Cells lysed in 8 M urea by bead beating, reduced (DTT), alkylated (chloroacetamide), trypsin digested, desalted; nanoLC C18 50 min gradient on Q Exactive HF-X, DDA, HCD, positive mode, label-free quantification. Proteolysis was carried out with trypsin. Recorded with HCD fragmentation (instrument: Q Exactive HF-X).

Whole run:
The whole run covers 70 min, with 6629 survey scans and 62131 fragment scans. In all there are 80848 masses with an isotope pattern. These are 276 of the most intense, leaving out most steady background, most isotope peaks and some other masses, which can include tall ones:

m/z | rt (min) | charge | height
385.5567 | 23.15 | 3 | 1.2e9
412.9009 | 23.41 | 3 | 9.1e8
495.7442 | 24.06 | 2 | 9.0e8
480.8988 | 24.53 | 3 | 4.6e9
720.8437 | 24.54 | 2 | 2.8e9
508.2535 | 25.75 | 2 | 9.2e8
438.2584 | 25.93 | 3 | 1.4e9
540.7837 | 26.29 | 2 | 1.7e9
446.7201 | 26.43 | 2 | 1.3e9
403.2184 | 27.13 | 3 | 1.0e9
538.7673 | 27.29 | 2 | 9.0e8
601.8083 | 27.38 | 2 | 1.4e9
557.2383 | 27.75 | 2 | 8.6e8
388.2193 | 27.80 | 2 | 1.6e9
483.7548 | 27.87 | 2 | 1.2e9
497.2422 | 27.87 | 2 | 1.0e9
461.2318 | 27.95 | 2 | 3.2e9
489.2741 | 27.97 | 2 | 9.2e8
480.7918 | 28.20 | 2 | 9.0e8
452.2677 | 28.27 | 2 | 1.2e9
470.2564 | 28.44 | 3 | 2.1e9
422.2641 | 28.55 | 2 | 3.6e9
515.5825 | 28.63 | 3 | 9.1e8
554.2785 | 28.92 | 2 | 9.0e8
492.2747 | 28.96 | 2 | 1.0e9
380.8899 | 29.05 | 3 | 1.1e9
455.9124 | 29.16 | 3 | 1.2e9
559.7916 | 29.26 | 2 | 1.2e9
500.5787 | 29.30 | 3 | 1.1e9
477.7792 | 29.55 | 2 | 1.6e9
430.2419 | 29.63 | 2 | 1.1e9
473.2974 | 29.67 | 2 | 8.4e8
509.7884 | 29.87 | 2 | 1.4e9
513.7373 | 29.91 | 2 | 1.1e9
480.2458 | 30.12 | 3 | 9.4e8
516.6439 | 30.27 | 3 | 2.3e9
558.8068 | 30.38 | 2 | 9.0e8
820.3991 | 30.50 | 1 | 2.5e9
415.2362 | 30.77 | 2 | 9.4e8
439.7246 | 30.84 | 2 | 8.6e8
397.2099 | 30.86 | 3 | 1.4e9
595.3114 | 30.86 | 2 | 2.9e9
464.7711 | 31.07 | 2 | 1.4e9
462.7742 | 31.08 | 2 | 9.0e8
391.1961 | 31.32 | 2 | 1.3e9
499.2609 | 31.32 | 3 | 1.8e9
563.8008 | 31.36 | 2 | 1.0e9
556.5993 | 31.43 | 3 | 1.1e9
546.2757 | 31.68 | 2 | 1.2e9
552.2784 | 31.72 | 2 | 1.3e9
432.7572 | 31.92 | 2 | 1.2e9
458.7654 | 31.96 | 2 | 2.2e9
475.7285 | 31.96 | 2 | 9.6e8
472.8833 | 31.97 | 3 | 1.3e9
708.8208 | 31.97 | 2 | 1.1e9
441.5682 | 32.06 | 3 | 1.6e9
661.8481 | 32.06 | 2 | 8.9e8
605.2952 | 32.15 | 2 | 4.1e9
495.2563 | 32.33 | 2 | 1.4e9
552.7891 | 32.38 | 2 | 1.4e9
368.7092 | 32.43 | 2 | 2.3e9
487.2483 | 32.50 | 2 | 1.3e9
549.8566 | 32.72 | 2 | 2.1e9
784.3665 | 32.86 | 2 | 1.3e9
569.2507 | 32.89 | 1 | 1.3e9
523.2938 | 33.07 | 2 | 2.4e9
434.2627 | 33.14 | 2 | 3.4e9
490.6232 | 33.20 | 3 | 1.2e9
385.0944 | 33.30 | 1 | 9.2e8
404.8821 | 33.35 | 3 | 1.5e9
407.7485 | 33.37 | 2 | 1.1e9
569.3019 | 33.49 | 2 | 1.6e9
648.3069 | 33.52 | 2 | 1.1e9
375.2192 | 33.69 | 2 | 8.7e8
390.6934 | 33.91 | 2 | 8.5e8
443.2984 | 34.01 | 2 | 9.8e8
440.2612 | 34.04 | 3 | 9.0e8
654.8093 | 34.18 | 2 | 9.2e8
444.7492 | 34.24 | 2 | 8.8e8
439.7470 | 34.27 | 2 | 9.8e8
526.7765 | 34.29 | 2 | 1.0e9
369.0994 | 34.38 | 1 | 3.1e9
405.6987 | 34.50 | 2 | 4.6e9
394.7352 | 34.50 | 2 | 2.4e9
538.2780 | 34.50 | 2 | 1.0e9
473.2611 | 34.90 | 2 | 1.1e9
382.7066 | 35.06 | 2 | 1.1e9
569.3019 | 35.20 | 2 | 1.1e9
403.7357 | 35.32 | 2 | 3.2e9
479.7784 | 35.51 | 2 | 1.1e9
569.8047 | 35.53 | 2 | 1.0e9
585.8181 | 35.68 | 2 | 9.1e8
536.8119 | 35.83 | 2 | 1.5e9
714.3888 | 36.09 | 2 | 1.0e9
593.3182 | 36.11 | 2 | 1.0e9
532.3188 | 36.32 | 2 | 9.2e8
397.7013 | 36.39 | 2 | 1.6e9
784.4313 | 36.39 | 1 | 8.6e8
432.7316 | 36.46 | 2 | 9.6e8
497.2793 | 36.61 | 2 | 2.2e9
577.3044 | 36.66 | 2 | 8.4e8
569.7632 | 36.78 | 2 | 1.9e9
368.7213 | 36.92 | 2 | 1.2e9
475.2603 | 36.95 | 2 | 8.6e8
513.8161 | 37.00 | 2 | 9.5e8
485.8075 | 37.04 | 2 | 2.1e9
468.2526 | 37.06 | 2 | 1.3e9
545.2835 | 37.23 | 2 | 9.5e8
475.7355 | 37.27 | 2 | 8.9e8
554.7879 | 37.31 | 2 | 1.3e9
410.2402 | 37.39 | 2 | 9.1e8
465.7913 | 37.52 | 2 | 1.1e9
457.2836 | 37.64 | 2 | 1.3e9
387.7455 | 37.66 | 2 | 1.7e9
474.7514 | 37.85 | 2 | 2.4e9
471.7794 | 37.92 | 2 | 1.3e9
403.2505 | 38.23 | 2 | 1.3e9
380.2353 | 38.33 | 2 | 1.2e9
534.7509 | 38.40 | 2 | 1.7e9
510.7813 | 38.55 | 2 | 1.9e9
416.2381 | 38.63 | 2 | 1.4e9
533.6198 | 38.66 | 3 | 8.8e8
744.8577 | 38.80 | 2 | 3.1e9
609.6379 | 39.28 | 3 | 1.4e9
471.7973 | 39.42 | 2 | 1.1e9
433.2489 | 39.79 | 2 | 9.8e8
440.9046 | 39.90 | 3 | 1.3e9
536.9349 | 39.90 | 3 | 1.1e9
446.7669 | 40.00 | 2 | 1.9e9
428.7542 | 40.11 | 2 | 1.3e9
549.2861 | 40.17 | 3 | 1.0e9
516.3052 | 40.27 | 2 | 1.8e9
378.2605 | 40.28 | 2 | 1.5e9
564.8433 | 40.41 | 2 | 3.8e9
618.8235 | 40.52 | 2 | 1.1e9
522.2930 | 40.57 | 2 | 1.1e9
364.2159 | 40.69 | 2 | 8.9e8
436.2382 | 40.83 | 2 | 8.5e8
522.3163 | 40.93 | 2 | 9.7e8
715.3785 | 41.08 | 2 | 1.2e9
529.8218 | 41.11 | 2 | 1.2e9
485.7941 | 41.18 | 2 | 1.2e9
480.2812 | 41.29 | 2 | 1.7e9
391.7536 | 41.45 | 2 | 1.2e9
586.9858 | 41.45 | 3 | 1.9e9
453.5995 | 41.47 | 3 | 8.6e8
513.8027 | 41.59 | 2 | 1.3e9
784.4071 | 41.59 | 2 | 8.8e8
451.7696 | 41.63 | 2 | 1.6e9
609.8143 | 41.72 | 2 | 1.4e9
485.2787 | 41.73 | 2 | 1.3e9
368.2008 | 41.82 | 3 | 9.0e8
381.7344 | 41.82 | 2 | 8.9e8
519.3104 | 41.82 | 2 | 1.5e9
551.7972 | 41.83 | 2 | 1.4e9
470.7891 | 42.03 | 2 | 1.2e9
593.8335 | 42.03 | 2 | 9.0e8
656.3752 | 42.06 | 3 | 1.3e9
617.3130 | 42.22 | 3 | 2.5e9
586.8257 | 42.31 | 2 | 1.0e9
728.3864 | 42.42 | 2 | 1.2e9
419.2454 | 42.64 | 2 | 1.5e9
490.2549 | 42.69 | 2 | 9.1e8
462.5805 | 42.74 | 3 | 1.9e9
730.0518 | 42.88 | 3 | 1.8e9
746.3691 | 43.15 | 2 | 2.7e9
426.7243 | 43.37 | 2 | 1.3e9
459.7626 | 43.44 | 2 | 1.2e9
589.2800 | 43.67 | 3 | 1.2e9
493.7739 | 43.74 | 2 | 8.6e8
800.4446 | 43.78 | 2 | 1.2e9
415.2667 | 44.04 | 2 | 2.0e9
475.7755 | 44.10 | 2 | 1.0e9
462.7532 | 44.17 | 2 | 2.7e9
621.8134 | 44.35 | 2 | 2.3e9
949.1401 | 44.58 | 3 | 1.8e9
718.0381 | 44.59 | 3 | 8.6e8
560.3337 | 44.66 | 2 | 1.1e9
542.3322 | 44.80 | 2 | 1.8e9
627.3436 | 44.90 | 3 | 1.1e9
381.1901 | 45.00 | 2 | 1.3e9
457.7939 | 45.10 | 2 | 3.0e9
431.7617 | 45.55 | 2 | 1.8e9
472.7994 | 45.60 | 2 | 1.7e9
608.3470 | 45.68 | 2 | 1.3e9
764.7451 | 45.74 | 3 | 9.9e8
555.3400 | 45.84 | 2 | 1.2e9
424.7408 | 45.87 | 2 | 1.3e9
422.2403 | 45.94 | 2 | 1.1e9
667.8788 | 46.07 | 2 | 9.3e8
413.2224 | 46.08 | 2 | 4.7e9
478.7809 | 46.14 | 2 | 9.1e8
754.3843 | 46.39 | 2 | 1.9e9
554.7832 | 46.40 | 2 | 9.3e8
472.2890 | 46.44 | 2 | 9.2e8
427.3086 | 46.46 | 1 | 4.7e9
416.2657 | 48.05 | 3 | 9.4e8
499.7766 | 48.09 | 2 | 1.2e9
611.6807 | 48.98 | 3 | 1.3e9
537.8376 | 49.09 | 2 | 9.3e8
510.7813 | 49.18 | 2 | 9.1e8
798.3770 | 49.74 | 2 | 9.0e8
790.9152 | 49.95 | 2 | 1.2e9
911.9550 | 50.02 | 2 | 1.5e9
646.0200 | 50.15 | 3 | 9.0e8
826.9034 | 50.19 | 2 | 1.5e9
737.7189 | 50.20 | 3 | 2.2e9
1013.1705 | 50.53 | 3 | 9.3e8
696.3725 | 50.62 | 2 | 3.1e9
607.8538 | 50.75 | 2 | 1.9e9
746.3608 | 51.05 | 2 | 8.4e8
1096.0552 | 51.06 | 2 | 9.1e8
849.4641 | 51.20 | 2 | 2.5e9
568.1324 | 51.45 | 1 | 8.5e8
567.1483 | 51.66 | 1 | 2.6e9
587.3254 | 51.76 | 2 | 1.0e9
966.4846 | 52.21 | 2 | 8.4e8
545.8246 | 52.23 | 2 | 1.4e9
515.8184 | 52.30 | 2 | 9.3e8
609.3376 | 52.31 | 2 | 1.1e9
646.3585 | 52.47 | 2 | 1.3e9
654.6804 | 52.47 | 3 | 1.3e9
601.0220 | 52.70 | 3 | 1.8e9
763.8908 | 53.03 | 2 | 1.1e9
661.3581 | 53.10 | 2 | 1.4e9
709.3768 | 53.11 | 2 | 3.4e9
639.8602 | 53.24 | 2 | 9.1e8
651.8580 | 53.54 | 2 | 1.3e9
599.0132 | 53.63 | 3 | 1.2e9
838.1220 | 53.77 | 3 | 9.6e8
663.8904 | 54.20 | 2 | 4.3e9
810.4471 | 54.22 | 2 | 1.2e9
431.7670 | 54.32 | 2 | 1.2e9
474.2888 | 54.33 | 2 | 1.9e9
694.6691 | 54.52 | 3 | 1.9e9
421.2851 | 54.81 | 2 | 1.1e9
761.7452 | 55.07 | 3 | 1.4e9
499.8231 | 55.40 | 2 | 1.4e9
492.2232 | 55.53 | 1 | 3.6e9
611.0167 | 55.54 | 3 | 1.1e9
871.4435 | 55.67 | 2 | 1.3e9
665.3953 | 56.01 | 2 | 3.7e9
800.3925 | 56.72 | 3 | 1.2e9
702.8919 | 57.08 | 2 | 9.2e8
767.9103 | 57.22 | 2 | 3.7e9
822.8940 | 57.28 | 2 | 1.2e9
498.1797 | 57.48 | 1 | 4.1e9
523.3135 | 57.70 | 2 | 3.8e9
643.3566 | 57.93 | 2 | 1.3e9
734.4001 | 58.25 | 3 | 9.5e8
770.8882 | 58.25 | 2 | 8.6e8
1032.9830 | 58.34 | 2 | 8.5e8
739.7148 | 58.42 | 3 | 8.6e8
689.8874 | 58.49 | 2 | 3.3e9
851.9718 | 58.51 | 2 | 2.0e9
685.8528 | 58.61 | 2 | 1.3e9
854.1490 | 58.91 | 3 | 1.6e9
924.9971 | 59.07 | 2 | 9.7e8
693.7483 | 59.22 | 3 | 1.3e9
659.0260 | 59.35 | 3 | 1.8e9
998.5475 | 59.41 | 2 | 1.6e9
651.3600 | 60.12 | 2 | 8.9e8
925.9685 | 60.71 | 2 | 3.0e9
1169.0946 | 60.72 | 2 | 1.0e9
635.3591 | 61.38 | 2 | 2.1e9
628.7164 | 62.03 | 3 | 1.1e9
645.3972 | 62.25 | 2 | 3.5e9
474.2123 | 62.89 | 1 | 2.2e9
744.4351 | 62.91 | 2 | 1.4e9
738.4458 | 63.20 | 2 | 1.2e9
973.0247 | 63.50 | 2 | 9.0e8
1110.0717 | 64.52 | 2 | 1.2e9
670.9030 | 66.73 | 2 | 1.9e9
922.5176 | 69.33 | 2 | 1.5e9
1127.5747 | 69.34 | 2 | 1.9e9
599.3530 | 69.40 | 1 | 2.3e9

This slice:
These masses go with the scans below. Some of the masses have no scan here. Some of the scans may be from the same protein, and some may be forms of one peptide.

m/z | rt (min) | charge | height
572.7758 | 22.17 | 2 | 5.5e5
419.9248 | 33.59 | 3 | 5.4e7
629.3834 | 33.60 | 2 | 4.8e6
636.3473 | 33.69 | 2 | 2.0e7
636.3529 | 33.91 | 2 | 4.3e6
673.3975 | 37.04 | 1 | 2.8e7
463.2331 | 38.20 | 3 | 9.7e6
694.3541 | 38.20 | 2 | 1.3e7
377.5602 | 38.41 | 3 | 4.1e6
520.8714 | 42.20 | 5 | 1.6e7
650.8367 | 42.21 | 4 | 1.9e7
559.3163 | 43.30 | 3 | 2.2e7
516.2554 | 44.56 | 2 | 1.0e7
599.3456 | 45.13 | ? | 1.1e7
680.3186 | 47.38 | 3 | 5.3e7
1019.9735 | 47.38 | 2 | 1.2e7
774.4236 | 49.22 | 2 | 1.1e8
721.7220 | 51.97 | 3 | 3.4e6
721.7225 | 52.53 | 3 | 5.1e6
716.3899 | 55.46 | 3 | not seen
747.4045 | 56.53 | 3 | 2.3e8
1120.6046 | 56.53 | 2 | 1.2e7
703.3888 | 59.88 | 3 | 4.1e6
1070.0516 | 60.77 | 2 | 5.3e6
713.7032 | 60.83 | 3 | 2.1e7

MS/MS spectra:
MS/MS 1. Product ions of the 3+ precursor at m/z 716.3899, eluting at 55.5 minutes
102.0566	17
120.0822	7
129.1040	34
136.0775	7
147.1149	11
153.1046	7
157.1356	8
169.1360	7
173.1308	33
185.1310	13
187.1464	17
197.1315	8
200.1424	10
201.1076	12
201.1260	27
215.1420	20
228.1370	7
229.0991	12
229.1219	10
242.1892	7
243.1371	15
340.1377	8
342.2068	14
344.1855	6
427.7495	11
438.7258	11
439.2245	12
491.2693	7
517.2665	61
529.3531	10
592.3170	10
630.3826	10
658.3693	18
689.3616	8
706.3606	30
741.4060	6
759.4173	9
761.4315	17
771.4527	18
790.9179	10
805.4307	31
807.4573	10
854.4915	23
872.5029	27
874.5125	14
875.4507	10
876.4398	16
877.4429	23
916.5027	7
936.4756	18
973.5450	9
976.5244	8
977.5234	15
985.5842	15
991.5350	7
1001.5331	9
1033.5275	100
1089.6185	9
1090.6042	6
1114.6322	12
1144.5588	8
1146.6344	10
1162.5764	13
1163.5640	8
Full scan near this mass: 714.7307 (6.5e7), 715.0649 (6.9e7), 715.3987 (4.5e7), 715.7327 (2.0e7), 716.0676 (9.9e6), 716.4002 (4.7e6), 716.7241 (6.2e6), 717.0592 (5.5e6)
Candidate peptides:
1. LKEGMVITIEPMVNTGTWK (prob. 99%)
Annotation:
ion	m/z
imm. E	102.0566
y1-H2O	129.1040
y1	147.1149
IT-CO internal	187.1464
IT-H2O internal	197.1315
IT internal	215.1420
b2	242.1892
IE internal	243.1371
TIE internal	344.1855
b8-H2O 2+	427.7495
y4	491.2693
y9 2+	517.2665
y5	592.3170
b6	658.3693
y6	706.3606
b7	771.4527
y7	805.4307
b8-H2O	854.4915
b8	872.5029
y8	936.4756
b9	985.5842
y9	1033.5275
b10	1114.6322
y10-H2O	1144.5588
y10	1162.5764

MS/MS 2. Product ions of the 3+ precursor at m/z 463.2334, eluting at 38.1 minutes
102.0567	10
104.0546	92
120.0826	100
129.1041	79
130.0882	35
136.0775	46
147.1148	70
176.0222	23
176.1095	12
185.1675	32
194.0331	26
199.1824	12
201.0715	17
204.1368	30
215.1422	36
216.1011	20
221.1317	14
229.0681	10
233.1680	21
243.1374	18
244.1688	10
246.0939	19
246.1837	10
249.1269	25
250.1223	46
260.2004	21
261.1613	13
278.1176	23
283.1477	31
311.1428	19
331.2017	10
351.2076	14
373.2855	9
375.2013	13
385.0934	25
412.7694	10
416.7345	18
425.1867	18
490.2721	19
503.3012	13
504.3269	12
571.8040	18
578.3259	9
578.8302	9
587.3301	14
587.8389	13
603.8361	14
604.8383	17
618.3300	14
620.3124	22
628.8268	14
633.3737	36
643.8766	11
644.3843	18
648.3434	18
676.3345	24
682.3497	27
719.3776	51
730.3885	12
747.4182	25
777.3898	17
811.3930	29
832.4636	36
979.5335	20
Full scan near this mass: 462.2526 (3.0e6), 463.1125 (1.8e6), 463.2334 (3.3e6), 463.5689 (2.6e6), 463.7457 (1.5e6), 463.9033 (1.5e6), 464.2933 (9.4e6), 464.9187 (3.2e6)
Candidate peptides:
1. MNYFITDKNNK (prob. 99%)
Annotation:
ion	m/z
imm. M	104.0546
imm. F	120.0826
y1-H2O	129.1041
y1-NH3	130.0882
imm. Y	136.0775
y1	147.1148
b2-NH3	229.0681
b2	246.0939
y2	261.1613
y3	375.2013
y7 2+	416.7345
NYF internal	425.1867
y8 2+	490.2721
y4	503.3012
y9 2+	571.8040
y5	618.3300
y10-NH3 2+	620.3124
y10 2+	628.8268
y6	719.3776
y7	832.4636
y8	979.5335

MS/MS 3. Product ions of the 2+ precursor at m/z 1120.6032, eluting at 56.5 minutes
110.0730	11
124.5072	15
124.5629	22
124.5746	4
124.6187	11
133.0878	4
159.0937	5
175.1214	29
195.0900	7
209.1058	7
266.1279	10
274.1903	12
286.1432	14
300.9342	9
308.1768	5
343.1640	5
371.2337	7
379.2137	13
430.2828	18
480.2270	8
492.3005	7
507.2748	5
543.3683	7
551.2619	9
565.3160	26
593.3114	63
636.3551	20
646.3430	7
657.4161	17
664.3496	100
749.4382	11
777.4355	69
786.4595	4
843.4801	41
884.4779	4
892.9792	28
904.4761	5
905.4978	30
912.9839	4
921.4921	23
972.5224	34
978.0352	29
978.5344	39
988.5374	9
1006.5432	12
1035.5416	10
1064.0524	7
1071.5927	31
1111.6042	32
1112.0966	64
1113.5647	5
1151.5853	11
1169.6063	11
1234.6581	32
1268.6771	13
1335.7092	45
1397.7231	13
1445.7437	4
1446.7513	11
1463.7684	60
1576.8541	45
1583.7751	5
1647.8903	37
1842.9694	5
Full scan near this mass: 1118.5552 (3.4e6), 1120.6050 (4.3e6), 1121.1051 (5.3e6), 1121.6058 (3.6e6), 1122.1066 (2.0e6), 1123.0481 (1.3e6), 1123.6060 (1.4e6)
Candidate peptides:
1. IGDIGHAIQTYVEGENLGVVR (prob. 99%)
Annotation:
ion	m/z
imm. H	110.0730
y1	175.1214
GH internal	195.0900
HA internal	209.1058
GHA internal	266.1279
y2	274.1903
b3	286.1432
IGH internal	308.1768
GDIG internal	343.1640
IGHA internal	379.2137
y4	430.2828
y5	543.3683
a6	565.3160
b6	593.3114
a7	636.3551
b7-H2O	646.3430
y6	657.4161
b7	664.3496
a8	749.4382
b8	777.4355
y7	786.4595
y8	843.4801
y16 2+	892.9792
b9	905.4978
y17-NH3 2+	912.9839
y17 2+	921.4921
y9	972.5224
y18 2+	978.0352
y18 2+ iso1	978.5344
b10-H2O	988.5374
b10	1006.5432
y19 2+	1035.5416
y20 2+	1064.0524
y10	1071.5927
parent-H2O 2+	1111.6042
parent-NH3 2+	1112.0966
b11	1169.6063
y11	1234.6581
b12	1268.6771
y12	1335.7092
b13	1397.7231
y13-H2O	1445.7437
y13-NH3	1446.7513
y13	1463.7684
y14	1576.8541
y15	1647.8903

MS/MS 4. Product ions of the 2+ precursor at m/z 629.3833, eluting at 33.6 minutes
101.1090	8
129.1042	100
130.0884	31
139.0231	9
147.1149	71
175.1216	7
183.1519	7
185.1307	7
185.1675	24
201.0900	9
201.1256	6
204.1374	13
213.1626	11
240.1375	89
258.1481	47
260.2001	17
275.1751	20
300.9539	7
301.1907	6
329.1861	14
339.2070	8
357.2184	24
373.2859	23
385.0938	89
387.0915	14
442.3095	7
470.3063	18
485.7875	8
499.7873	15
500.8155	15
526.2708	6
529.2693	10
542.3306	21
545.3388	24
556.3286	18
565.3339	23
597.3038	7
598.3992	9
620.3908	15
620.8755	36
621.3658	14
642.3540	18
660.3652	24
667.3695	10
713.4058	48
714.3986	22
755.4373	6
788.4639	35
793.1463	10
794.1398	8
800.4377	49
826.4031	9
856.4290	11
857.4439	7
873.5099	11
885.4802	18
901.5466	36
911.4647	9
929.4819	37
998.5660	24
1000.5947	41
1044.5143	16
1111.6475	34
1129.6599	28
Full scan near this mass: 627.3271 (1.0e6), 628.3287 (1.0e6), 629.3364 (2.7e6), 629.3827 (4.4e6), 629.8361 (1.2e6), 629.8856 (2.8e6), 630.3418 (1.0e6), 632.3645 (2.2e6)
Candidate peptides:
1. KEVLKDGDLIK (prob. 99%)
Annotation:
ion	m/z
a1	101.1090
y1-H2O	129.1042
y1-NH3	130.0884
y1	147.1149
VL-CO internal	185.1675
VL internal	213.1626
b2-H2O	240.1375
b2	258.1481
y2	260.2001
b3-H2O	339.2070
b3	357.2184
y3	373.2859
a4	442.3095
b4	470.3063
b9 2+	499.7873
y9 2+	500.8155
y5	545.3388
b10 2+	556.3286
y10 2+	565.3339
b5	598.3992
parent-NH3 2+	620.8755
y6-H2O	642.3540
y6	660.3652
y7	788.4639
b8	885.4802
y8	901.5466
b9	998.5660
b10	1111.6475
y10	1129.6599

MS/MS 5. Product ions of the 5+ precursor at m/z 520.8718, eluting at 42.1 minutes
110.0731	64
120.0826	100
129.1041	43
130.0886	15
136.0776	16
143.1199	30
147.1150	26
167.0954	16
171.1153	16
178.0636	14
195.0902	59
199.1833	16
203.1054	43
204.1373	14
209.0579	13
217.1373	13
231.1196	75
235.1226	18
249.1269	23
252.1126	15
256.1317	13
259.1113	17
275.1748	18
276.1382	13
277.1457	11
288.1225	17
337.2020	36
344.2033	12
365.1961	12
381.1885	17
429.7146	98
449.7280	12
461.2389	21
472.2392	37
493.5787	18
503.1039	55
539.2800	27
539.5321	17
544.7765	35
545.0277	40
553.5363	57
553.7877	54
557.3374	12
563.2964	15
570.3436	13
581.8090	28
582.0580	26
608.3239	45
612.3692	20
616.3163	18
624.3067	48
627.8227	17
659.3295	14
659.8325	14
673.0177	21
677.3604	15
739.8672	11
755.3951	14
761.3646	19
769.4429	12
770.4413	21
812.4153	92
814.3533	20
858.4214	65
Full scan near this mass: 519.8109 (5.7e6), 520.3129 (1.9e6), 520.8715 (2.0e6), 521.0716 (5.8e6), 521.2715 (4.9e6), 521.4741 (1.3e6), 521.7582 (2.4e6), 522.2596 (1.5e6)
Candidate peptides:
1. EFIGHGIGPTIHESPAVPHYGEAGK (prob. 90%)
Annotation:
ion	m/z
imm. H	110.0731
imm. F	120.0826
y1-H2O	129.1041
y1-NH3	130.0886
imm. Y	136.0776
y1	147.1150
y2	204.1373
a2	249.1269
GHG internal	252.1126
GPT internal	256.1317
b2-H2O	259.1113
y3	275.1748
IGHG internal	365.1961
y7 2+	381.1885
y8 2+	429.7146
y5	461.2389
y14 3+	493.5787
y11 2+	563.2964
y18 3+	616.3163
y6	624.3067
y20 3+	673.0177
y14 2+	739.8672
y7	761.3646
y8	858.4214
Further peaks fit a co-eluting peptide: TEGFGGFTAR, charge 2, m/z 521.76; its peaks: b3 288.1225, y6 608.3239, y7 755.3951, y8 812.4153

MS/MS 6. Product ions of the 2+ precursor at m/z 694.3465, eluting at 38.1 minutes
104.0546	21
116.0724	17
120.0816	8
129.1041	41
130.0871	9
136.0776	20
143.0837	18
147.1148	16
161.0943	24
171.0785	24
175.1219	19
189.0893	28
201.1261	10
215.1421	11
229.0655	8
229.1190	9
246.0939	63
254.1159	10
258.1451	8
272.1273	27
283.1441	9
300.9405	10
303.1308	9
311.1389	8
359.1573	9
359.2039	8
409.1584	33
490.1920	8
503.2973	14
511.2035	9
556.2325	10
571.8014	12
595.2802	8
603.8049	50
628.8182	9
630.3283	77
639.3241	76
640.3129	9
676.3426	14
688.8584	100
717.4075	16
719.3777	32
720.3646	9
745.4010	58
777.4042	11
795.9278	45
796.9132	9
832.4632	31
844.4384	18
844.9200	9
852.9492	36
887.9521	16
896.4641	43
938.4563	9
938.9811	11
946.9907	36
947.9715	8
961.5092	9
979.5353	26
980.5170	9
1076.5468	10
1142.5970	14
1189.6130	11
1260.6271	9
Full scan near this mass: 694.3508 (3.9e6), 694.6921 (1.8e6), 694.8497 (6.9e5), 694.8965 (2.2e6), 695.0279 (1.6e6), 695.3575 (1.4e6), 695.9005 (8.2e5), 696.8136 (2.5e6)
The same neutral mass as scan 2, at another charge and at about the same time. The peaks in common include scan 2's b2, y1, y4, y6, y7, y8, y9 2+ and y10 2+.
Candidate peptides:
1. MNYFITDKNNK (prob. 99%)
Annotation:
ion	m/z
imm. M	104.0546
imm. F	120.0816
y1-H2O	129.1041
y1-NH3	130.0871
imm. Y	136.0776
y1	147.1148
b2-NH3	229.0655
b2	246.0939
b3	409.1584
y4	503.2973
b4	556.2325
y9 2+	571.8014
y10 2+	628.8182
y6	719.3777
y7	832.4632
y8	979.5353
y9	1142.5970

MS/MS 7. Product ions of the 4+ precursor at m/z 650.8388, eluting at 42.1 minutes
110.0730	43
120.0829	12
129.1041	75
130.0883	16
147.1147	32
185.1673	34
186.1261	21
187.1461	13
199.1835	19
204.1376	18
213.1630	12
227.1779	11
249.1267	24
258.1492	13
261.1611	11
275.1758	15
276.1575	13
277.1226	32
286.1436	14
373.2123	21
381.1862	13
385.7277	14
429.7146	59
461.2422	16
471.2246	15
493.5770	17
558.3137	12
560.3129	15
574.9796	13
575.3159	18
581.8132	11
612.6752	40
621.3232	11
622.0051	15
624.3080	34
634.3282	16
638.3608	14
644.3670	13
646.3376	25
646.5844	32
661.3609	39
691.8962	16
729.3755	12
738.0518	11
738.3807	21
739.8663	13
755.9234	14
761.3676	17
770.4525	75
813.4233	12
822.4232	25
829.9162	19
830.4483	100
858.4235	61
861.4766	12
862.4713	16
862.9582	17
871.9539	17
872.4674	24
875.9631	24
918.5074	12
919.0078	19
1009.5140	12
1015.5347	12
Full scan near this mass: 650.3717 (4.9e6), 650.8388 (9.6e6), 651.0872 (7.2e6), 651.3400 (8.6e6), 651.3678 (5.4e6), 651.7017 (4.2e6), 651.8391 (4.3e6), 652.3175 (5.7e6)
The same neutral mass as scan 5, at another charge and at about the same time. The peaks in common include scan 5's y5, y6, y7, y7 2+, y8, y8 2+, y14 2+ and y14 3+.
Candidate peptides:
1. EFIGHGIGPTIHESPAVPHYGEAGK (prob. 99%)
Annotation:
ion	m/z
imm. H	110.0730
imm. F	120.0829
y1-H2O	129.1041
y1-NH3	130.0883
y1	147.1147
y2-H2O	186.1261
y2	204.1376
a2	249.1267
y3-NH3	258.1492
FI internal	261.1611
y3	275.1758
b2	277.1226
y7 2+	381.1862
y8 2+	429.7146
y5	461.2422
y14 3+	493.5770
y6	624.3080
parent-H2O 4+	646.3376
parent-NH3 4+	646.5844
b14-H2O 2+	729.3755
b14 2+	738.3807
y14 2+	739.8663
y7	761.3676
b16-H2O 2+	813.4233
b16 2+	822.4232
y8	858.4235
b17-H2O 2+	862.9582
b17 2+	871.9539
b10	1009.5140

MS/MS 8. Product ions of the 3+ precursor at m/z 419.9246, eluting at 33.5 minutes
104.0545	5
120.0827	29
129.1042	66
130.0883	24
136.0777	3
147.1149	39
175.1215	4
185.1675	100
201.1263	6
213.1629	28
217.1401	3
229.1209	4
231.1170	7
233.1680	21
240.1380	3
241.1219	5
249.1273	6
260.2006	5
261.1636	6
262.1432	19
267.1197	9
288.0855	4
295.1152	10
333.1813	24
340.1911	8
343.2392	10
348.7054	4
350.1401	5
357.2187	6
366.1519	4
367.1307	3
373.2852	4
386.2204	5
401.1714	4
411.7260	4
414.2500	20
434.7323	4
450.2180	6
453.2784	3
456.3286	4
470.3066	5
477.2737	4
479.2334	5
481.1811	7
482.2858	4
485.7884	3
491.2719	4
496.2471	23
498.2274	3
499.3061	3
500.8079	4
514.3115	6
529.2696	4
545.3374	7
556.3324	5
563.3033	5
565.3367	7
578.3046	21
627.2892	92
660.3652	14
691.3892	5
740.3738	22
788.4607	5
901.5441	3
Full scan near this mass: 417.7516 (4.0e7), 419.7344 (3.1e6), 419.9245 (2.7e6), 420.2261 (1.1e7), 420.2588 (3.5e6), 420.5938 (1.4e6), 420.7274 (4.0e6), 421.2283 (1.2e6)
The same neutral mass as scan 4, at another charge and at about the same time. Shared peaks include scan 4's y2, y3, y5, y6, y7, y8, y9 2+ and y10 2+.
Candidate peptides:
1. KEVLKDGDLIK (prob. 99%)
Annotation:
ion	m/z
y1-H2O	129.1042
y1-NH3	130.0883
y1	147.1149
b2-H2O	240.1380
b2-NH3	241.1219
y2	260.2006
DGD internal	288.0855
b3-NH3	340.1911
b6-NH3 2+	348.7054
b3	357.2187
y3	373.2852
y7-NH3 2+	386.2204
DGDL internal	401.1714
parent-NH3 3+	414.2500
b8-NH3 2+	434.7323
b4-NH3	453.2784
b4	470.3066
b9-NH3 2+	491.2719
y9 2+	500.8079
y5	545.3374
b10 2+	556.3324
y10 2+	565.3367
y6	660.3652
y7	788.4607
y8	901.5441

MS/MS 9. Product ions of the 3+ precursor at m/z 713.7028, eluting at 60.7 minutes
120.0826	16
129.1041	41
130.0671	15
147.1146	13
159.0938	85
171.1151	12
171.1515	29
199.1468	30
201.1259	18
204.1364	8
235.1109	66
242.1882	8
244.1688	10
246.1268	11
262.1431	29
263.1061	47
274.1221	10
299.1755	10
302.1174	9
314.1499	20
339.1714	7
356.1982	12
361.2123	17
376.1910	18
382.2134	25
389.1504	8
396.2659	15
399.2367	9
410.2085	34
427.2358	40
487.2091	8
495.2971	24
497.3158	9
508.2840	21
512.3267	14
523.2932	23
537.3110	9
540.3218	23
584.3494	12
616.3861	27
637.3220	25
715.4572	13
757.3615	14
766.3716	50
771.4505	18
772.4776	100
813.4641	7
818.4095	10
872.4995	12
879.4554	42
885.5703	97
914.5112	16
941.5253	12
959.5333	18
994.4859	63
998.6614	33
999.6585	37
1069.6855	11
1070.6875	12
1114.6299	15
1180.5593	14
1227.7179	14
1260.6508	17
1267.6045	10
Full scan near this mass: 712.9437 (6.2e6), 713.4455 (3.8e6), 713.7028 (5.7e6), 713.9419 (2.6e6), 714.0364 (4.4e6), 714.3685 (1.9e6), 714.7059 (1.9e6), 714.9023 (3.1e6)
Candidate peptides:
1. DFIKPGITSWDIEEFVDK (prob. 99%)
Annotation:
ion	m/z
imm. F	120.0826
y1-H2O	129.1041
y1	147.1146
imm. W	159.0938
a2	235.1109
IK internal	242.1882
SW-CO internal	246.1268
y2	262.1431
b2	263.1061
SW internal	274.1221
WD internal	302.1174
y3	361.2123
b3	376.1910
SWD internal	389.1504
IKPG internal	396.2659
DIEE internal	487.2091
y4	508.2840
y5	637.3220
y6	766.3716
b7	771.4505
y14 2+	818.4095
b8	872.4995
y7	879.4554
b9-H2O	941.5253
b9	959.5333
y8	994.4859
y9	1180.5593
b11	1260.6508
y10	1267.6045
Further peaks fit a co-eluting peptide: LGANAILGVSIAVAR, charge 2, m/z 712.94; its peaks: b2 171.1151, b4 356.1982, b5 427.2358, b6 540.3218, y6 616.3861, y7 715.4572, y8 772.4776, y11 1069.6855

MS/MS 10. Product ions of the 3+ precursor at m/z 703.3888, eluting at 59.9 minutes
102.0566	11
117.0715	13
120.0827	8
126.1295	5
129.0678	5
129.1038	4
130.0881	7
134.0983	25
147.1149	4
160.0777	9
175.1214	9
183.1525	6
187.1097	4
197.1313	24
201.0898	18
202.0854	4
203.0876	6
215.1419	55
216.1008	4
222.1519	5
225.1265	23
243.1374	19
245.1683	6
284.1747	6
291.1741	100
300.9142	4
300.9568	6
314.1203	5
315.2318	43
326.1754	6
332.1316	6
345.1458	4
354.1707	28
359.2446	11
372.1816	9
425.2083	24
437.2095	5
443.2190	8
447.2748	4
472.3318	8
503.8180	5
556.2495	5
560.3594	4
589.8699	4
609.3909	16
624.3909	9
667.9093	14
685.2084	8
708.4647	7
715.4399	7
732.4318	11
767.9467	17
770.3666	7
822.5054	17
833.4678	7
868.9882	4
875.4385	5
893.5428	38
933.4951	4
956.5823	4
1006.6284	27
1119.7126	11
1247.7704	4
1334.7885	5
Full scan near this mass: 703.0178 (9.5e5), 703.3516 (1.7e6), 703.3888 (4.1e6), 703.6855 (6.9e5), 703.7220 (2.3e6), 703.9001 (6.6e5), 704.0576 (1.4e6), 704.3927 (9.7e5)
Candidate peptides:
1. EIEAMAESGALLANVHIALR (prob. 99%)
Annotation:
ion	m/z
a1	102.0566
GA internal	129.0678
y1	175.1214
EA internal	201.0898
AM internal	203.0876
a2	215.1419
SGA internal	216.1008
b2-H2O	225.1265
b2	243.1374
EAM-H2O internal	314.1203
EAM internal	332.1316
AESG internal	345.1458
b3-H2O	354.1707
y3	359.2446
b3	372.1816
b4-H2O	425.2083
b4	443.2190
y8 2+	447.2748
y4	472.3318
y9 2+	503.8180
b5-H2O	556.2495
y10 2+	560.3594
y5	609.3909
y12 2+	624.3909
y13 2+	667.9093
y6	708.4647
y14 2+	732.4318
y15 2+	767.9467
y7	822.5054
y16 2+	833.4678
y17 2+	868.9882
y8	893.5428
y9	1006.6284
y10	1119.7126
y12	1247.7704

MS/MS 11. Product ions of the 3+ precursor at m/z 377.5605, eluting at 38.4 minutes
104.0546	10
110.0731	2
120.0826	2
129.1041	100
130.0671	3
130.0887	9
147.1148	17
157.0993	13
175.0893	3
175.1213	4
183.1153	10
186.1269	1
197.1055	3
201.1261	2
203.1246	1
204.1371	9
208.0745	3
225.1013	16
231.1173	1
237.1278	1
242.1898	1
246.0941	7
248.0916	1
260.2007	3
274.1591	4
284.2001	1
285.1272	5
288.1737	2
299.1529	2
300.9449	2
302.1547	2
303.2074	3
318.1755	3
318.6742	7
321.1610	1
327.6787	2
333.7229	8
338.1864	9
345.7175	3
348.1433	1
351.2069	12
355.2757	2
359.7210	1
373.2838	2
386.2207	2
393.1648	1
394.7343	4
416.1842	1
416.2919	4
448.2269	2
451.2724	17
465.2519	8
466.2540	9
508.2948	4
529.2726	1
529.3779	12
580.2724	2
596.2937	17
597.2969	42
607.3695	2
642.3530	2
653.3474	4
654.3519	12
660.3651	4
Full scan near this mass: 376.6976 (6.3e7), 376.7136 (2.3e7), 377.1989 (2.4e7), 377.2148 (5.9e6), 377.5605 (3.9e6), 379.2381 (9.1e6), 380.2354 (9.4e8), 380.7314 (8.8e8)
Candidate peptides:
1. EVLKDGDLIK as its M+1 isotope (prob. 90%)
Annotation:
ion	m/z
y1-H2O	129.1041
y1-NH3	130.0887
y1	147.1148
a2	201.1261
y2-H2O	242.1898
y2	260.2007
y3-H2O	355.2757
y3	373.2838
y7-NH3 2+	386.2207
y7 2+	394.7343
y8 2+	451.2724
b6	642.3530
y6	660.3651

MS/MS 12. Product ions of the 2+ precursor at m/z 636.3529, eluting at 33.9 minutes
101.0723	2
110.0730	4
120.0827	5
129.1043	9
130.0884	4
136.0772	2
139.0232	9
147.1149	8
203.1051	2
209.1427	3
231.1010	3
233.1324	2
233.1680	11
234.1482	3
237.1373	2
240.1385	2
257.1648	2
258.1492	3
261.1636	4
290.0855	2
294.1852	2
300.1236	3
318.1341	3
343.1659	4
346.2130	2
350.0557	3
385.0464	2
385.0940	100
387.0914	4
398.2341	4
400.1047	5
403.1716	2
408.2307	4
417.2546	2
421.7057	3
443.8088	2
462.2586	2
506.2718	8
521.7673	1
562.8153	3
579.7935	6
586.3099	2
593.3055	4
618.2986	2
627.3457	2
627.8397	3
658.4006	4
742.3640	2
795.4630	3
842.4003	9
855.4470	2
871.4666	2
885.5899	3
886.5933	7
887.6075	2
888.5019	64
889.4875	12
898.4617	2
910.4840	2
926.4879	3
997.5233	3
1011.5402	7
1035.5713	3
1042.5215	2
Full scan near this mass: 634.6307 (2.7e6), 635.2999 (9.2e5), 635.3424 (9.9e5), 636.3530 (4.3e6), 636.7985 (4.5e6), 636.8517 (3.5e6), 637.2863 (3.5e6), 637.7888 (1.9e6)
Candidate peptides:
1. FITDHGAIAAQK (prob. 99%)
Annotation:
ion	m/z
imm. Q	101.0723
imm. H	110.0730
imm. F	120.0827
y1-H2O	129.1043
y1-NH3	130.0884
y1	147.1149
a2	233.1680
y2-H2O	257.1648
y2-NH3	258.1492
b2	261.1636
y3	346.2130
y8 2+	398.2341
y4	417.2546
y10 2+	506.2718
y11 2+	562.8153
parent-H2O 2+	627.3457
parent-NH3 2+	627.8397
y7	658.4006
b7	742.3640
y8	795.4630
b8	855.4470
y9	910.4840
b9	926.4879
b10	997.5233
y10	1011.5402

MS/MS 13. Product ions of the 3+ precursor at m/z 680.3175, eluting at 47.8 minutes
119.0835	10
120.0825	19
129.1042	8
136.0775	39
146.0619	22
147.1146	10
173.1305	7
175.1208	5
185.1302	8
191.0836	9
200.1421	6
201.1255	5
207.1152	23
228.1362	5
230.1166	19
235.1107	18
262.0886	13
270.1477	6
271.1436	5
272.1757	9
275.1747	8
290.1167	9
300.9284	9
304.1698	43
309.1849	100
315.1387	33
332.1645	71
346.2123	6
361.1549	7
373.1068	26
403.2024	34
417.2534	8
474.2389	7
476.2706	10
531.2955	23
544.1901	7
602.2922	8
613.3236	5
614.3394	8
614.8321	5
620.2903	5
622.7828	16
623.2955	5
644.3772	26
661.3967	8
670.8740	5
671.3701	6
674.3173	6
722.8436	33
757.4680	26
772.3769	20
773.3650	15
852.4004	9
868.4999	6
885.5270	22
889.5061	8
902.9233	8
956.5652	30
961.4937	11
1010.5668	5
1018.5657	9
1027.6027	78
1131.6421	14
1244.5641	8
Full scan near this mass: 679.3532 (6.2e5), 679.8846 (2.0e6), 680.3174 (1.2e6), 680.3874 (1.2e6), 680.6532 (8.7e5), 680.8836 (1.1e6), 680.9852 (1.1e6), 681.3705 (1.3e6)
Candidate peptides:
1. YATC(cam)VSINDEIC(cam)HGFPR (prob. 99%)
Annotation:
ion	m/z
imm. F	120.0825
imm. Y	136.0775
y1	175.1208
a2	207.1152
b2	235.1107
y2	272.1757
y4	476.2706
y5	613.3236
y10 2+	622.7828
parent-H2O 3+	674.3173
y12 2+	722.8436
y13 2+	772.3769
y6	773.3650
y14 2+	852.4004
y15 2+	902.9233
y10	1244.5641

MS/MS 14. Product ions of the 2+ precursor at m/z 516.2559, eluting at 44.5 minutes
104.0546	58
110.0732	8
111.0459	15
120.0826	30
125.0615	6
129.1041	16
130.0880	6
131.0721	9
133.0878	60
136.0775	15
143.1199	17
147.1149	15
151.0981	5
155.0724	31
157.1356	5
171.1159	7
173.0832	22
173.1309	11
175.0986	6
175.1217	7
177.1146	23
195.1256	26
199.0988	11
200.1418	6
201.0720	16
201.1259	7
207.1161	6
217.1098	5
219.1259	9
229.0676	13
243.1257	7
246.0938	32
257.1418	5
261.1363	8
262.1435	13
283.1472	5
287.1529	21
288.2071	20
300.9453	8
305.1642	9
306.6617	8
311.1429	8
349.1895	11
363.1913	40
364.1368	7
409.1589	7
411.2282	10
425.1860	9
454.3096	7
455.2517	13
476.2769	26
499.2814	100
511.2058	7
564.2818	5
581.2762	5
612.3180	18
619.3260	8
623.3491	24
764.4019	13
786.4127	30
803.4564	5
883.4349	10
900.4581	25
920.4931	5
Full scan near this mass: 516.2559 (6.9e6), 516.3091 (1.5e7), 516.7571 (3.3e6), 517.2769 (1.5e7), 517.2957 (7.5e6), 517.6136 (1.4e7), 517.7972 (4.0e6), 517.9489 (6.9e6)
Compared with scan 2, this peptide measures about 356.18 Da lighter. Recurring here: that scan's b2 and y1. Shifted by that mass: scan 2's y5 to 262.1435 (y2 here), y6 to 363.1913 (y3 here), y7 to 476.2769 (y4 here), y8 to 623.3491 (y5 here).
Candidate peptides:
1. MNYFITDK (prob. 99%)
Annotation:
ion	m/z
imm. M	104.0546
imm. F	120.0826
y1-H2O	129.1041
y1-NH3	130.0880
imm. Y	136.0775
y1	147.1149
b2-NH3	229.0676
b2	246.0938
y2	262.1435
y3	363.1913
b3	409.1589
NYF internal	425.1860
y4	476.2769
y5	623.3491
y6	786.4127
y7-NH3	883.4349
y7	900.4581

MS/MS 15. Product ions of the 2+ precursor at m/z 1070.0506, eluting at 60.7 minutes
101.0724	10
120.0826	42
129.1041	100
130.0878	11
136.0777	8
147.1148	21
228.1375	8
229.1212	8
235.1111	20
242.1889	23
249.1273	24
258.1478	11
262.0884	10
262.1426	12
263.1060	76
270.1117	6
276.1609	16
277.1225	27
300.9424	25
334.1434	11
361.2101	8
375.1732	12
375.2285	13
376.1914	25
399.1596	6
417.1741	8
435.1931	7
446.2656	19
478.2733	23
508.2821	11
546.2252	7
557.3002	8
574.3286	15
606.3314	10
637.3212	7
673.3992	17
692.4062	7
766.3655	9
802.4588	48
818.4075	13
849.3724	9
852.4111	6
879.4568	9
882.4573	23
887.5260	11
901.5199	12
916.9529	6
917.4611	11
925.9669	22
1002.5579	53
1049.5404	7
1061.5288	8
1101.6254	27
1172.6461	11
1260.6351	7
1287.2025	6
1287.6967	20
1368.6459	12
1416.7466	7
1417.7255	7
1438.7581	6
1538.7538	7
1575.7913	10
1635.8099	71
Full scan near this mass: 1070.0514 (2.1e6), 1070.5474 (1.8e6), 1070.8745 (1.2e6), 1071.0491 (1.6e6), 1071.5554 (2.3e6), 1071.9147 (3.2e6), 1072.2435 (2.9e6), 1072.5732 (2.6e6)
The same neutral mass as scan 9, at another charge and at about the same time. The peaks in common include scan 9's y1, y2, y3, y4, y5, y6, y7 and y14 2+.
Candidate peptides:
1. DFIKPGITSWDIEEFVDK (prob. 99%)
Annotation:
ion	m/z
imm. F	120.0826
y1-H2O	129.1041
y1-NH3	130.0878
y1	147.1148
a2	235.1111
y2	262.1426
b2	263.1060
y3	361.2101
TSW internal	375.1732
b3	376.1914
y4	508.2821
y5	637.3212
y6	766.3655
y14 2+	818.4075
y7	879.4568
y15 2+	882.4573
parent-NH3 2+	1061.5288
b11	1260.6351
y11	1368.6459
y13	1538.7538
y14	1635.8099

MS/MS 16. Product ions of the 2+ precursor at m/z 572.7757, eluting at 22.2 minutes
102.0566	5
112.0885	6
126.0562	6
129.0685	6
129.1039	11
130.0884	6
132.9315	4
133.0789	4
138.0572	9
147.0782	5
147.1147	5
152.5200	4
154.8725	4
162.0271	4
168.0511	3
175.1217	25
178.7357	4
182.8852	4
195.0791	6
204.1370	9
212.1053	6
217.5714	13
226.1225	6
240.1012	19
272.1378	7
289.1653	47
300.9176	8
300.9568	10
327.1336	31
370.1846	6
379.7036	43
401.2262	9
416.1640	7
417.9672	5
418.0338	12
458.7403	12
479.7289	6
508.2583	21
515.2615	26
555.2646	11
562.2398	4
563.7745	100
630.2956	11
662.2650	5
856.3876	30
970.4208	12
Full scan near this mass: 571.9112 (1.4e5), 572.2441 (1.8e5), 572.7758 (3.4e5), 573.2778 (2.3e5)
Candidate peptides: no reliable match

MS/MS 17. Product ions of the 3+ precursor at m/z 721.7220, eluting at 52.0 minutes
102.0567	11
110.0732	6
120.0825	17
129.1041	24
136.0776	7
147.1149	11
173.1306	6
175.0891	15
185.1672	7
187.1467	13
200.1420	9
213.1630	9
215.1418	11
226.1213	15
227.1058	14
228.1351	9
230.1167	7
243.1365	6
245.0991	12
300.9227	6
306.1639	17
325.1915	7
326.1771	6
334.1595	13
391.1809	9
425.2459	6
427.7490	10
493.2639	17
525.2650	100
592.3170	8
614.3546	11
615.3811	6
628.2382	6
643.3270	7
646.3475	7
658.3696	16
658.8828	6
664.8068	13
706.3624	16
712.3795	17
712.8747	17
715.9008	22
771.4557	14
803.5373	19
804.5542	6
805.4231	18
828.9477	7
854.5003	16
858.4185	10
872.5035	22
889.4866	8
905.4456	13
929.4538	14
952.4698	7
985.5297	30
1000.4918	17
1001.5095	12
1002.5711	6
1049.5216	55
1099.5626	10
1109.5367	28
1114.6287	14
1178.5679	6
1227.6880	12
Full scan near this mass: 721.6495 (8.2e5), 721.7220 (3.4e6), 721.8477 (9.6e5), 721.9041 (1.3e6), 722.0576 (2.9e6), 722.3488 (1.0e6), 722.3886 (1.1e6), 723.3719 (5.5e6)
Against scan 1, this peptide measures about 16.00 Da heavier. Recurring here: scan 1's b6, b7, b8, b10, y1, y5 and y6. Moved by the same mass, divided by the ion's charge: scan 1's y8 to 952.4698, y9 to 1049.5216, y9 2+ to 525.2650, y10 to 1178.5679.
Candidate peptides:
1. LKEGMVITIEPM(ox)VNTGTWK (prob. 99%)
Annotation:
ion	m/z
imm. E	102.0567
y1-H2O	129.1041
y1	147.1149
b8-H2O 2+	427.7490
y9-CH4SO 2+	493.2639
y9 2+	525.2650
y5	592.3170
b6	658.3696
y6	706.3624
b7	771.4557
b8-H2O	854.5003
b8	872.5035
y8	952.4698
y9-CH4SO	985.5297
y9	1049.5216
b10	1114.6287
y10	1178.5679

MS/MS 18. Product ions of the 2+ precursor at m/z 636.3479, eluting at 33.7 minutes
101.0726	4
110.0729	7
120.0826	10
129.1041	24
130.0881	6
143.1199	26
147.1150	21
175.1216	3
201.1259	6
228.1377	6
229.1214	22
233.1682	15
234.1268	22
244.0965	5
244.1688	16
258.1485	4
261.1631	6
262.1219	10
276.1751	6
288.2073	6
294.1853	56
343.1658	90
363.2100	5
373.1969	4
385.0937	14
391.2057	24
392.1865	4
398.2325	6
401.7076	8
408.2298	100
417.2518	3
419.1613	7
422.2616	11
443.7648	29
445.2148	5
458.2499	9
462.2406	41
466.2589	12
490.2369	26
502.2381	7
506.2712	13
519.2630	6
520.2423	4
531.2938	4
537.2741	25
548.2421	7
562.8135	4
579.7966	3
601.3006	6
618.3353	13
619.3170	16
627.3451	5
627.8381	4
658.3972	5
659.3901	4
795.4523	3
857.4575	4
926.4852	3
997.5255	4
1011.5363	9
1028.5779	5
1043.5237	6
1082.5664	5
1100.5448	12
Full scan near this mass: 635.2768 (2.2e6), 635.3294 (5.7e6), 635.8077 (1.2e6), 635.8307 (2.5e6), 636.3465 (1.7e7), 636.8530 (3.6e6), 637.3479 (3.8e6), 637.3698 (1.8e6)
Same precursor as scan 12 and at about the same time. Recurring here: that scan's y1, y4, y7, y8, y8 2+, y10, y10 2+ and y11 2+.
Candidate peptides:
1. FITDHGAIAAQK (prob. 99%)
Annotation:
ion	m/z
imm. Q	101.0726
imm. H	110.0729
imm. F	120.0826
y1-H2O	129.1041
y1-NH3	130.0881
y1	147.1150
a2	233.1682
y2-NH3	258.1485
b2	261.1631
y8 2+	398.2325
y4	417.2518
y10 2+	506.2712
y11 2+	562.8135
parent-H2O 2+	627.3451
parent-NH3 2+	627.8381
y7	658.3972
y8	795.4523
b9	926.4852
b10	997.5255
y10	1011.5363

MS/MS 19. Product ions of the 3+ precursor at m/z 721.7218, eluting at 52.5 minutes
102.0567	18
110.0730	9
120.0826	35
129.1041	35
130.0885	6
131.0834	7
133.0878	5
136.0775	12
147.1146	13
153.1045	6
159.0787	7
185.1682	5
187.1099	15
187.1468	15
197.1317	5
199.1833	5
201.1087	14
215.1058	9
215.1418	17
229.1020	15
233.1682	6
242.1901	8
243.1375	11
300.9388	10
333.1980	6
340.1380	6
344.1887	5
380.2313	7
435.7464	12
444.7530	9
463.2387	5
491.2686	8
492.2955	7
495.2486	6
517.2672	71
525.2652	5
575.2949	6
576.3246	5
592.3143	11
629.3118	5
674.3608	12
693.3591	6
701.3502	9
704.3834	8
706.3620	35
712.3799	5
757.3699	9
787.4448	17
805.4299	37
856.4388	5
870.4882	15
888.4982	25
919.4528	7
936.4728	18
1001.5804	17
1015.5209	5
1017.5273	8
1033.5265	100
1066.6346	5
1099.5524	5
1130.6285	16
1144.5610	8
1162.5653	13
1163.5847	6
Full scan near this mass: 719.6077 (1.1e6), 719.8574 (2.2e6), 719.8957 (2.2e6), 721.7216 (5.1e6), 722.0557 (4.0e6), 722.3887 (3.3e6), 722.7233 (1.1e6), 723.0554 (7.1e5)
Same precursor as scan 17. A modification may sit on another residue here, which would move the fragments between the two sites. Shared peaks include scan 17's y1, y5 and y6.
Candidate peptides:
1. LKEGM(ox)VITIEPMVNTGTWK (prob. 99%)
Annotation:
ion	m/z
imm. E	102.0567
y1-H2O	129.1041
y1-NH3	130.0885
TG-CO internal	131.0834
y1	147.1146
TG internal	159.0787
IT-CO internal	187.1468
IT-H2O internal	197.1317
PM-CO internal	201.1087
IT internal	215.1418
PM internal	229.1020
b2	242.1901
IE internal	243.1375
y2	333.1980
TIE internal	344.1887
b8-H2O 2+	435.7464
b8 2+	444.7530
y4	491.2686
b9-H2O 2+	492.2955
y9 2+	517.2672
b5	575.2949
y5	592.3143
b6	674.3608
y6	706.3620
b7	787.4448
y7	805.4299
b8-H2O	870.4882
b8	888.4982
y8-NH3	919.4528
y8	936.4728
b9	1001.5804
y9-H2O	1015.5209
y9	1033.5265
b10-CH4SO	1066.6346
b10	1130.6285
y10-H2O	1144.5610
y10	1162.5653

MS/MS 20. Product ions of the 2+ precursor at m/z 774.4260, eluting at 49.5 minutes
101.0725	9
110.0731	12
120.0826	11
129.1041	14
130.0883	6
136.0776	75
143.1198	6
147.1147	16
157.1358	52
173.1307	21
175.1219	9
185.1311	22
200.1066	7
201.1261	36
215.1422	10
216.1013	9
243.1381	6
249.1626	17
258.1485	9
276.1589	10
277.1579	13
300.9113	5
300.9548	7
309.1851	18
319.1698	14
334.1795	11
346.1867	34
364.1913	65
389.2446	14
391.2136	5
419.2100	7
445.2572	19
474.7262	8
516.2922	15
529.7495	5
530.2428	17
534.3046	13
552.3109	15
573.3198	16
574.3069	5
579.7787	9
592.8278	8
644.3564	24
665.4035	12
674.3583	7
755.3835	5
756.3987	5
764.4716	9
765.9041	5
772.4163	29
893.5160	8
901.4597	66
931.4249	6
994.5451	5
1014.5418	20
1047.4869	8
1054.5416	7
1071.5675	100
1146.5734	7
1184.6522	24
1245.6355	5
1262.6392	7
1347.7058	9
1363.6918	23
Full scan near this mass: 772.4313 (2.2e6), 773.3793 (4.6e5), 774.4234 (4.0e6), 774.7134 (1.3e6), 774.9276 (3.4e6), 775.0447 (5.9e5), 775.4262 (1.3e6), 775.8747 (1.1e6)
Candidate peptides:
1. SLYLGIEQAQVGNR (prob. 99%)
Annotation:
ion	m/z
imm. Q	101.0725
imm. Y	136.0776
a2	173.1307
y1	175.1219
QA internal	200.1066
b2	201.1261
IE-CO internal	215.1422
IE internal	243.1381
LY-CO internal	249.1626
LY internal	277.1579
YLG internal	334.1795
y3	346.1867
b3	364.1913
y4	445.2572
b5-H2O	516.2922
b5	534.3046
y5	573.3198
y11 2+	592.8278
y6	644.3564
y12 2+	674.3583
y7-NH3	755.3835
parent-NH3 2+	765.9041
y7	772.4163
y8	901.4597
y9	1014.5418
y10-NH3	1054.5416
y10	1071.5675
y11	1184.6522
y12	1347.7058

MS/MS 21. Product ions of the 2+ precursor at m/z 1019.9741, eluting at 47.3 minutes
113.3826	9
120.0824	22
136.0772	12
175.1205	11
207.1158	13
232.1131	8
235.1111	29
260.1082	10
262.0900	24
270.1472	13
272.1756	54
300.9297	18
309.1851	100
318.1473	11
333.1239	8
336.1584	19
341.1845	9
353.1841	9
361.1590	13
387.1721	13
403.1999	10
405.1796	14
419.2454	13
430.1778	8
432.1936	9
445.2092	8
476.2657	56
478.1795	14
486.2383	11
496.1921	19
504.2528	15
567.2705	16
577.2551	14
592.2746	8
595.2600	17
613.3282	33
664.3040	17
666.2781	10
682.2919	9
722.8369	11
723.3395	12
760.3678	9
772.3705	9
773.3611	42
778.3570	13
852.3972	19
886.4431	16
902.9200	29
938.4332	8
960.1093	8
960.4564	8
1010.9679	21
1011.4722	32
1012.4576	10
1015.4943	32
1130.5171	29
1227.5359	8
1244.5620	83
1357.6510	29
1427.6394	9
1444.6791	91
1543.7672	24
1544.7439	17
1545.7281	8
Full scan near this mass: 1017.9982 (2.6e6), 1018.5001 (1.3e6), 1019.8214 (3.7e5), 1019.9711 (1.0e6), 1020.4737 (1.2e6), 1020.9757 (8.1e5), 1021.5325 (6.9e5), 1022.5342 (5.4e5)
The same neutral mass as scan 13, in a different charge state and at about the same time. The peaks in common include scan 13's y4, y5, y6, y10, y12 2+, y13 2+, y14 2+ and y15 2+.
Candidate peptides:
1. YATC(cam)VSINDEIC(cam)HGFPR (prob. 99%)
Annotation:
ion	m/z
imm. F	120.0824
imm. Y	136.0772
y1	175.1205
a2	207.1158
C(cam)V-CO internal	232.1131
b2	235.1111
C(cam)V internal	260.1082
TC(cam) internal	262.0900
y2	272.1756
b3-H2O	318.1473
ATC(cam) internal	333.1239
b3	336.1584
TC(cam)V internal	361.1590
y3	419.2454
ATC(cam)V internal	432.1936
y4	476.2657
b4-H2O	478.1795
b4	496.1921
b5-H2O	577.2551
b5	595.2600
y5	613.3282
b6	682.2919
y12 2+	722.8369
y12 2+ iso1	723.3395
y13 2+	772.3705
y6	773.3611
y14 2+	852.3972
y7	886.4431
y15 2+	902.9200
y16 2+	938.4332
parent-H2O 2+	1010.9679
parent-NH3 2+	1011.4722
y8	1015.4943
y9	1130.5171
y10-NH3	1227.5359
y10	1244.5620
y11	1357.6510
y12-NH3	1427.6394
y12	1444.6791
y13	1543.7672

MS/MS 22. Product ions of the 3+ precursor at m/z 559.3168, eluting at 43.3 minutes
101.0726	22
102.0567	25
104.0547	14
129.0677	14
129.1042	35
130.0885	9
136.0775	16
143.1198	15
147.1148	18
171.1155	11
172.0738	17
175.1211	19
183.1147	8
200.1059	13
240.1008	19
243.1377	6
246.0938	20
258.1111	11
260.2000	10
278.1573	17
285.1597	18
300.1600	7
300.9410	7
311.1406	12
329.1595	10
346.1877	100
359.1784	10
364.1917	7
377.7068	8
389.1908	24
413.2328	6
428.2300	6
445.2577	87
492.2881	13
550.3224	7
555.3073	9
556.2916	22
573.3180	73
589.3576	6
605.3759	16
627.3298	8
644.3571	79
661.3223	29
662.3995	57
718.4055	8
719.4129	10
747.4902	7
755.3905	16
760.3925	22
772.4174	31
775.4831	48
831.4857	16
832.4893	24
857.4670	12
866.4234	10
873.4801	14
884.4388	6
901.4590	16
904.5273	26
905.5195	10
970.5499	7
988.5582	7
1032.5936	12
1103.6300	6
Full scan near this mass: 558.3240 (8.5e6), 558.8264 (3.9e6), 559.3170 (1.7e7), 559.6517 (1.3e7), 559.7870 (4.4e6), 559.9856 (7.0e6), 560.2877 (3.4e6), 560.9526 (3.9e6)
Compared with scan 20, the neutral mass is about 128.09 Da heavier. Shared peaks include that scan's y1, y3, y4, y5, y6, y7 and y8. Moved by the same mass: that scan's b3 to 492.2881 (b4 here), b5 to 662.3995 (b6 here).
Candidate peptides:
1. KSLYLGIEQAQVGNR (prob. 99%)
Annotation:
ion	m/z
imm. Q	101.0726
imm. E	102.0567
imm. Y	136.0775
LG-CO internal	143.1198
LG internal	171.1155
GN internal	172.0738
y1	175.1211
QA internal	200.1059
EQ-H2O internal	240.1008
IE internal	243.1377
EQ internal	258.1111
QVG internal	285.1597
GIE internal	300.1600
y3-NH3	329.1595
y3	346.1877
SLY internal	364.1917
y4-NH3	428.2300
y4	445.2577
b4	492.2881
y5-NH3	556.2916
y5	573.3180
b5	605.3759
y6-NH3	627.3298
y6	644.3571
b6	662.3995
a7	747.4902
y7-NH3	755.3905
y7	772.4174
b7	775.4831
y8-NH3	884.4388
y8	901.4590
b8	904.5273
b9	1032.5936
b10	1103.6300
Further peaks fit a co-eluting peptide: MNLVEVEER, charge 2, m/z 559.79; its peaks: b2 246.0938, b3 359.1784, y5 661.3223, y6 760.3925, y7 873.4801

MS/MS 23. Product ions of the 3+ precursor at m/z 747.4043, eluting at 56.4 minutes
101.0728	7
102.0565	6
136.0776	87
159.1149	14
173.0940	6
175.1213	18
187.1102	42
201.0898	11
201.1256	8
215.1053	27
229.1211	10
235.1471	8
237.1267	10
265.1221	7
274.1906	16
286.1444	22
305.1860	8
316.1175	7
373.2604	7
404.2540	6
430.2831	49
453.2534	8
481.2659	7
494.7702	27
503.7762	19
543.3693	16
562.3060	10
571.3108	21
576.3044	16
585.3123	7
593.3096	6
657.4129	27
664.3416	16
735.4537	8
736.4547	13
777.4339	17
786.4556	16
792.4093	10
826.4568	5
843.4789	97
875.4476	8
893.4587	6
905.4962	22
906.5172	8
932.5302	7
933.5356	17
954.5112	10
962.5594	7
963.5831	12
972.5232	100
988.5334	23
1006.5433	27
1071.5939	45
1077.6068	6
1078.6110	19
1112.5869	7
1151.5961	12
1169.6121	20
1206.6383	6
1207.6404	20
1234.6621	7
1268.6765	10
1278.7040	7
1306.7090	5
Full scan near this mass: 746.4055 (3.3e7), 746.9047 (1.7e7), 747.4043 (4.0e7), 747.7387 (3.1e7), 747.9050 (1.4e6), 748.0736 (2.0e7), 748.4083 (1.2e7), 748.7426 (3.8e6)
Same neutral mass as scan 3, at another charge and at about the same time. Shared peaks include that scan's y4, y5, y6, y7, y8, y9, y10 and y11.
Candidate peptides:
1. IGDIGHAIQTYVEGENLGVVR (prob. 99%)
Annotation:
ion	m/z
imm. Q	101.0728
imm. E	102.0565
imm. Y	136.0776
y1	175.1213
DI-CO internal	201.1256
DI internal	229.1211
TY-CO internal	237.1267
TY internal	265.1221
y2	274.1906
b3	286.1444
EGE internal	316.1175
y3	373.2604
y4	430.2831
b9 2+	453.2534
b10-H2O 2+	494.7702
b10 2+	503.7762
y5	543.3693
b11-H2O 2+	576.3044
b11 2+	585.3123
b6	593.3096
y6	657.4129
b8	777.4339
y7	786.4556
y8-NH3	826.4568
y8	843.4789
b9	905.4962
y9-H2O	954.5112
y9	972.5232
b10-H2O	988.5334
b10	1006.5433
y10	1071.5939
b11-H2O	1151.5961
b11	1169.6121
y11	1234.6621
b12	1268.6765

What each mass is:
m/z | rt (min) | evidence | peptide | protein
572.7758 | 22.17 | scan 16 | unknown | -
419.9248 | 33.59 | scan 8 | KEVLKDGDLIK | map
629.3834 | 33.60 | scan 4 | KEVLKDGDLIK | map
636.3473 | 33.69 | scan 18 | FITDHGAIAAQK | map
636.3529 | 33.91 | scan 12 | FITDHGAIAAQK | map
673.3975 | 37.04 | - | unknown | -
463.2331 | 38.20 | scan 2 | MNYFITDKNNK | Phospholipase (A0AAW9K397)
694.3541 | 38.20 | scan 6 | MNYFITDKNNK | Phospholipase (A0AAW9K397)
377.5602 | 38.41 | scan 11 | EVLKDGDLIK as its M+1 isotope | map
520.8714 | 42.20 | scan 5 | EFIGHGIGPTIHESPAVPHYGEAGK | map
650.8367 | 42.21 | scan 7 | EFIGHGIGPTIHESPAVPHYGEAGK | map
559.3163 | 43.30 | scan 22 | KSLYLGIEQAQVGNR | map
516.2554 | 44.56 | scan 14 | MNYFITDK | Phospholipase (A0AAW9K397)
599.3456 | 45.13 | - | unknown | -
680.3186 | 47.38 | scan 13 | YATC(cam)VSINDEIC(cam)HGFPR | map
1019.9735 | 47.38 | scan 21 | YATC(cam)VSINDEIC(cam)HGFPR | map
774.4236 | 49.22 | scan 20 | SLYLGIEQAQVGNR | map
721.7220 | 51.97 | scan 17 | LKEGMVITIEPM(ox)VNTGTWK | map
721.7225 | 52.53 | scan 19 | LKEGM(ox)VITIEPMVNTGTWK | map
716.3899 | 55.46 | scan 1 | LKEGMVITIEPMVNTGTWK | map
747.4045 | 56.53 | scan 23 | IGDIGHAIQTYVEGENLGVVR | map
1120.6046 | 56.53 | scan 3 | IGDIGHAIQTYVEGENLGVVR | map
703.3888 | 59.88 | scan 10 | EIEAMAESGALLANVHIALR | map
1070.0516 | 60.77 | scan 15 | DFIKPGITSWDIEEFVDK | map
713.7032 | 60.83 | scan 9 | DFIKPGITSWDIEEFVDK | map

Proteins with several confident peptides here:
- Scans 1, 3, 4, 5, 7, 8, 9, 10, 11, 12, 13, 15, 17, 18, 19, 20, 21, 22 and 23: 11 peptides of Methionine aminopeptidase (map, A0AAW9JYD3). These scans cover residues 9-58, 65-92, 128-188 and 192-210 of its 251 residues.
- Scans 2, 6 and 14: 2 peptides of Phospholipase (RAK27_09735, A0AAW9K397). These scans cover residues 1-11 of its 192 residues.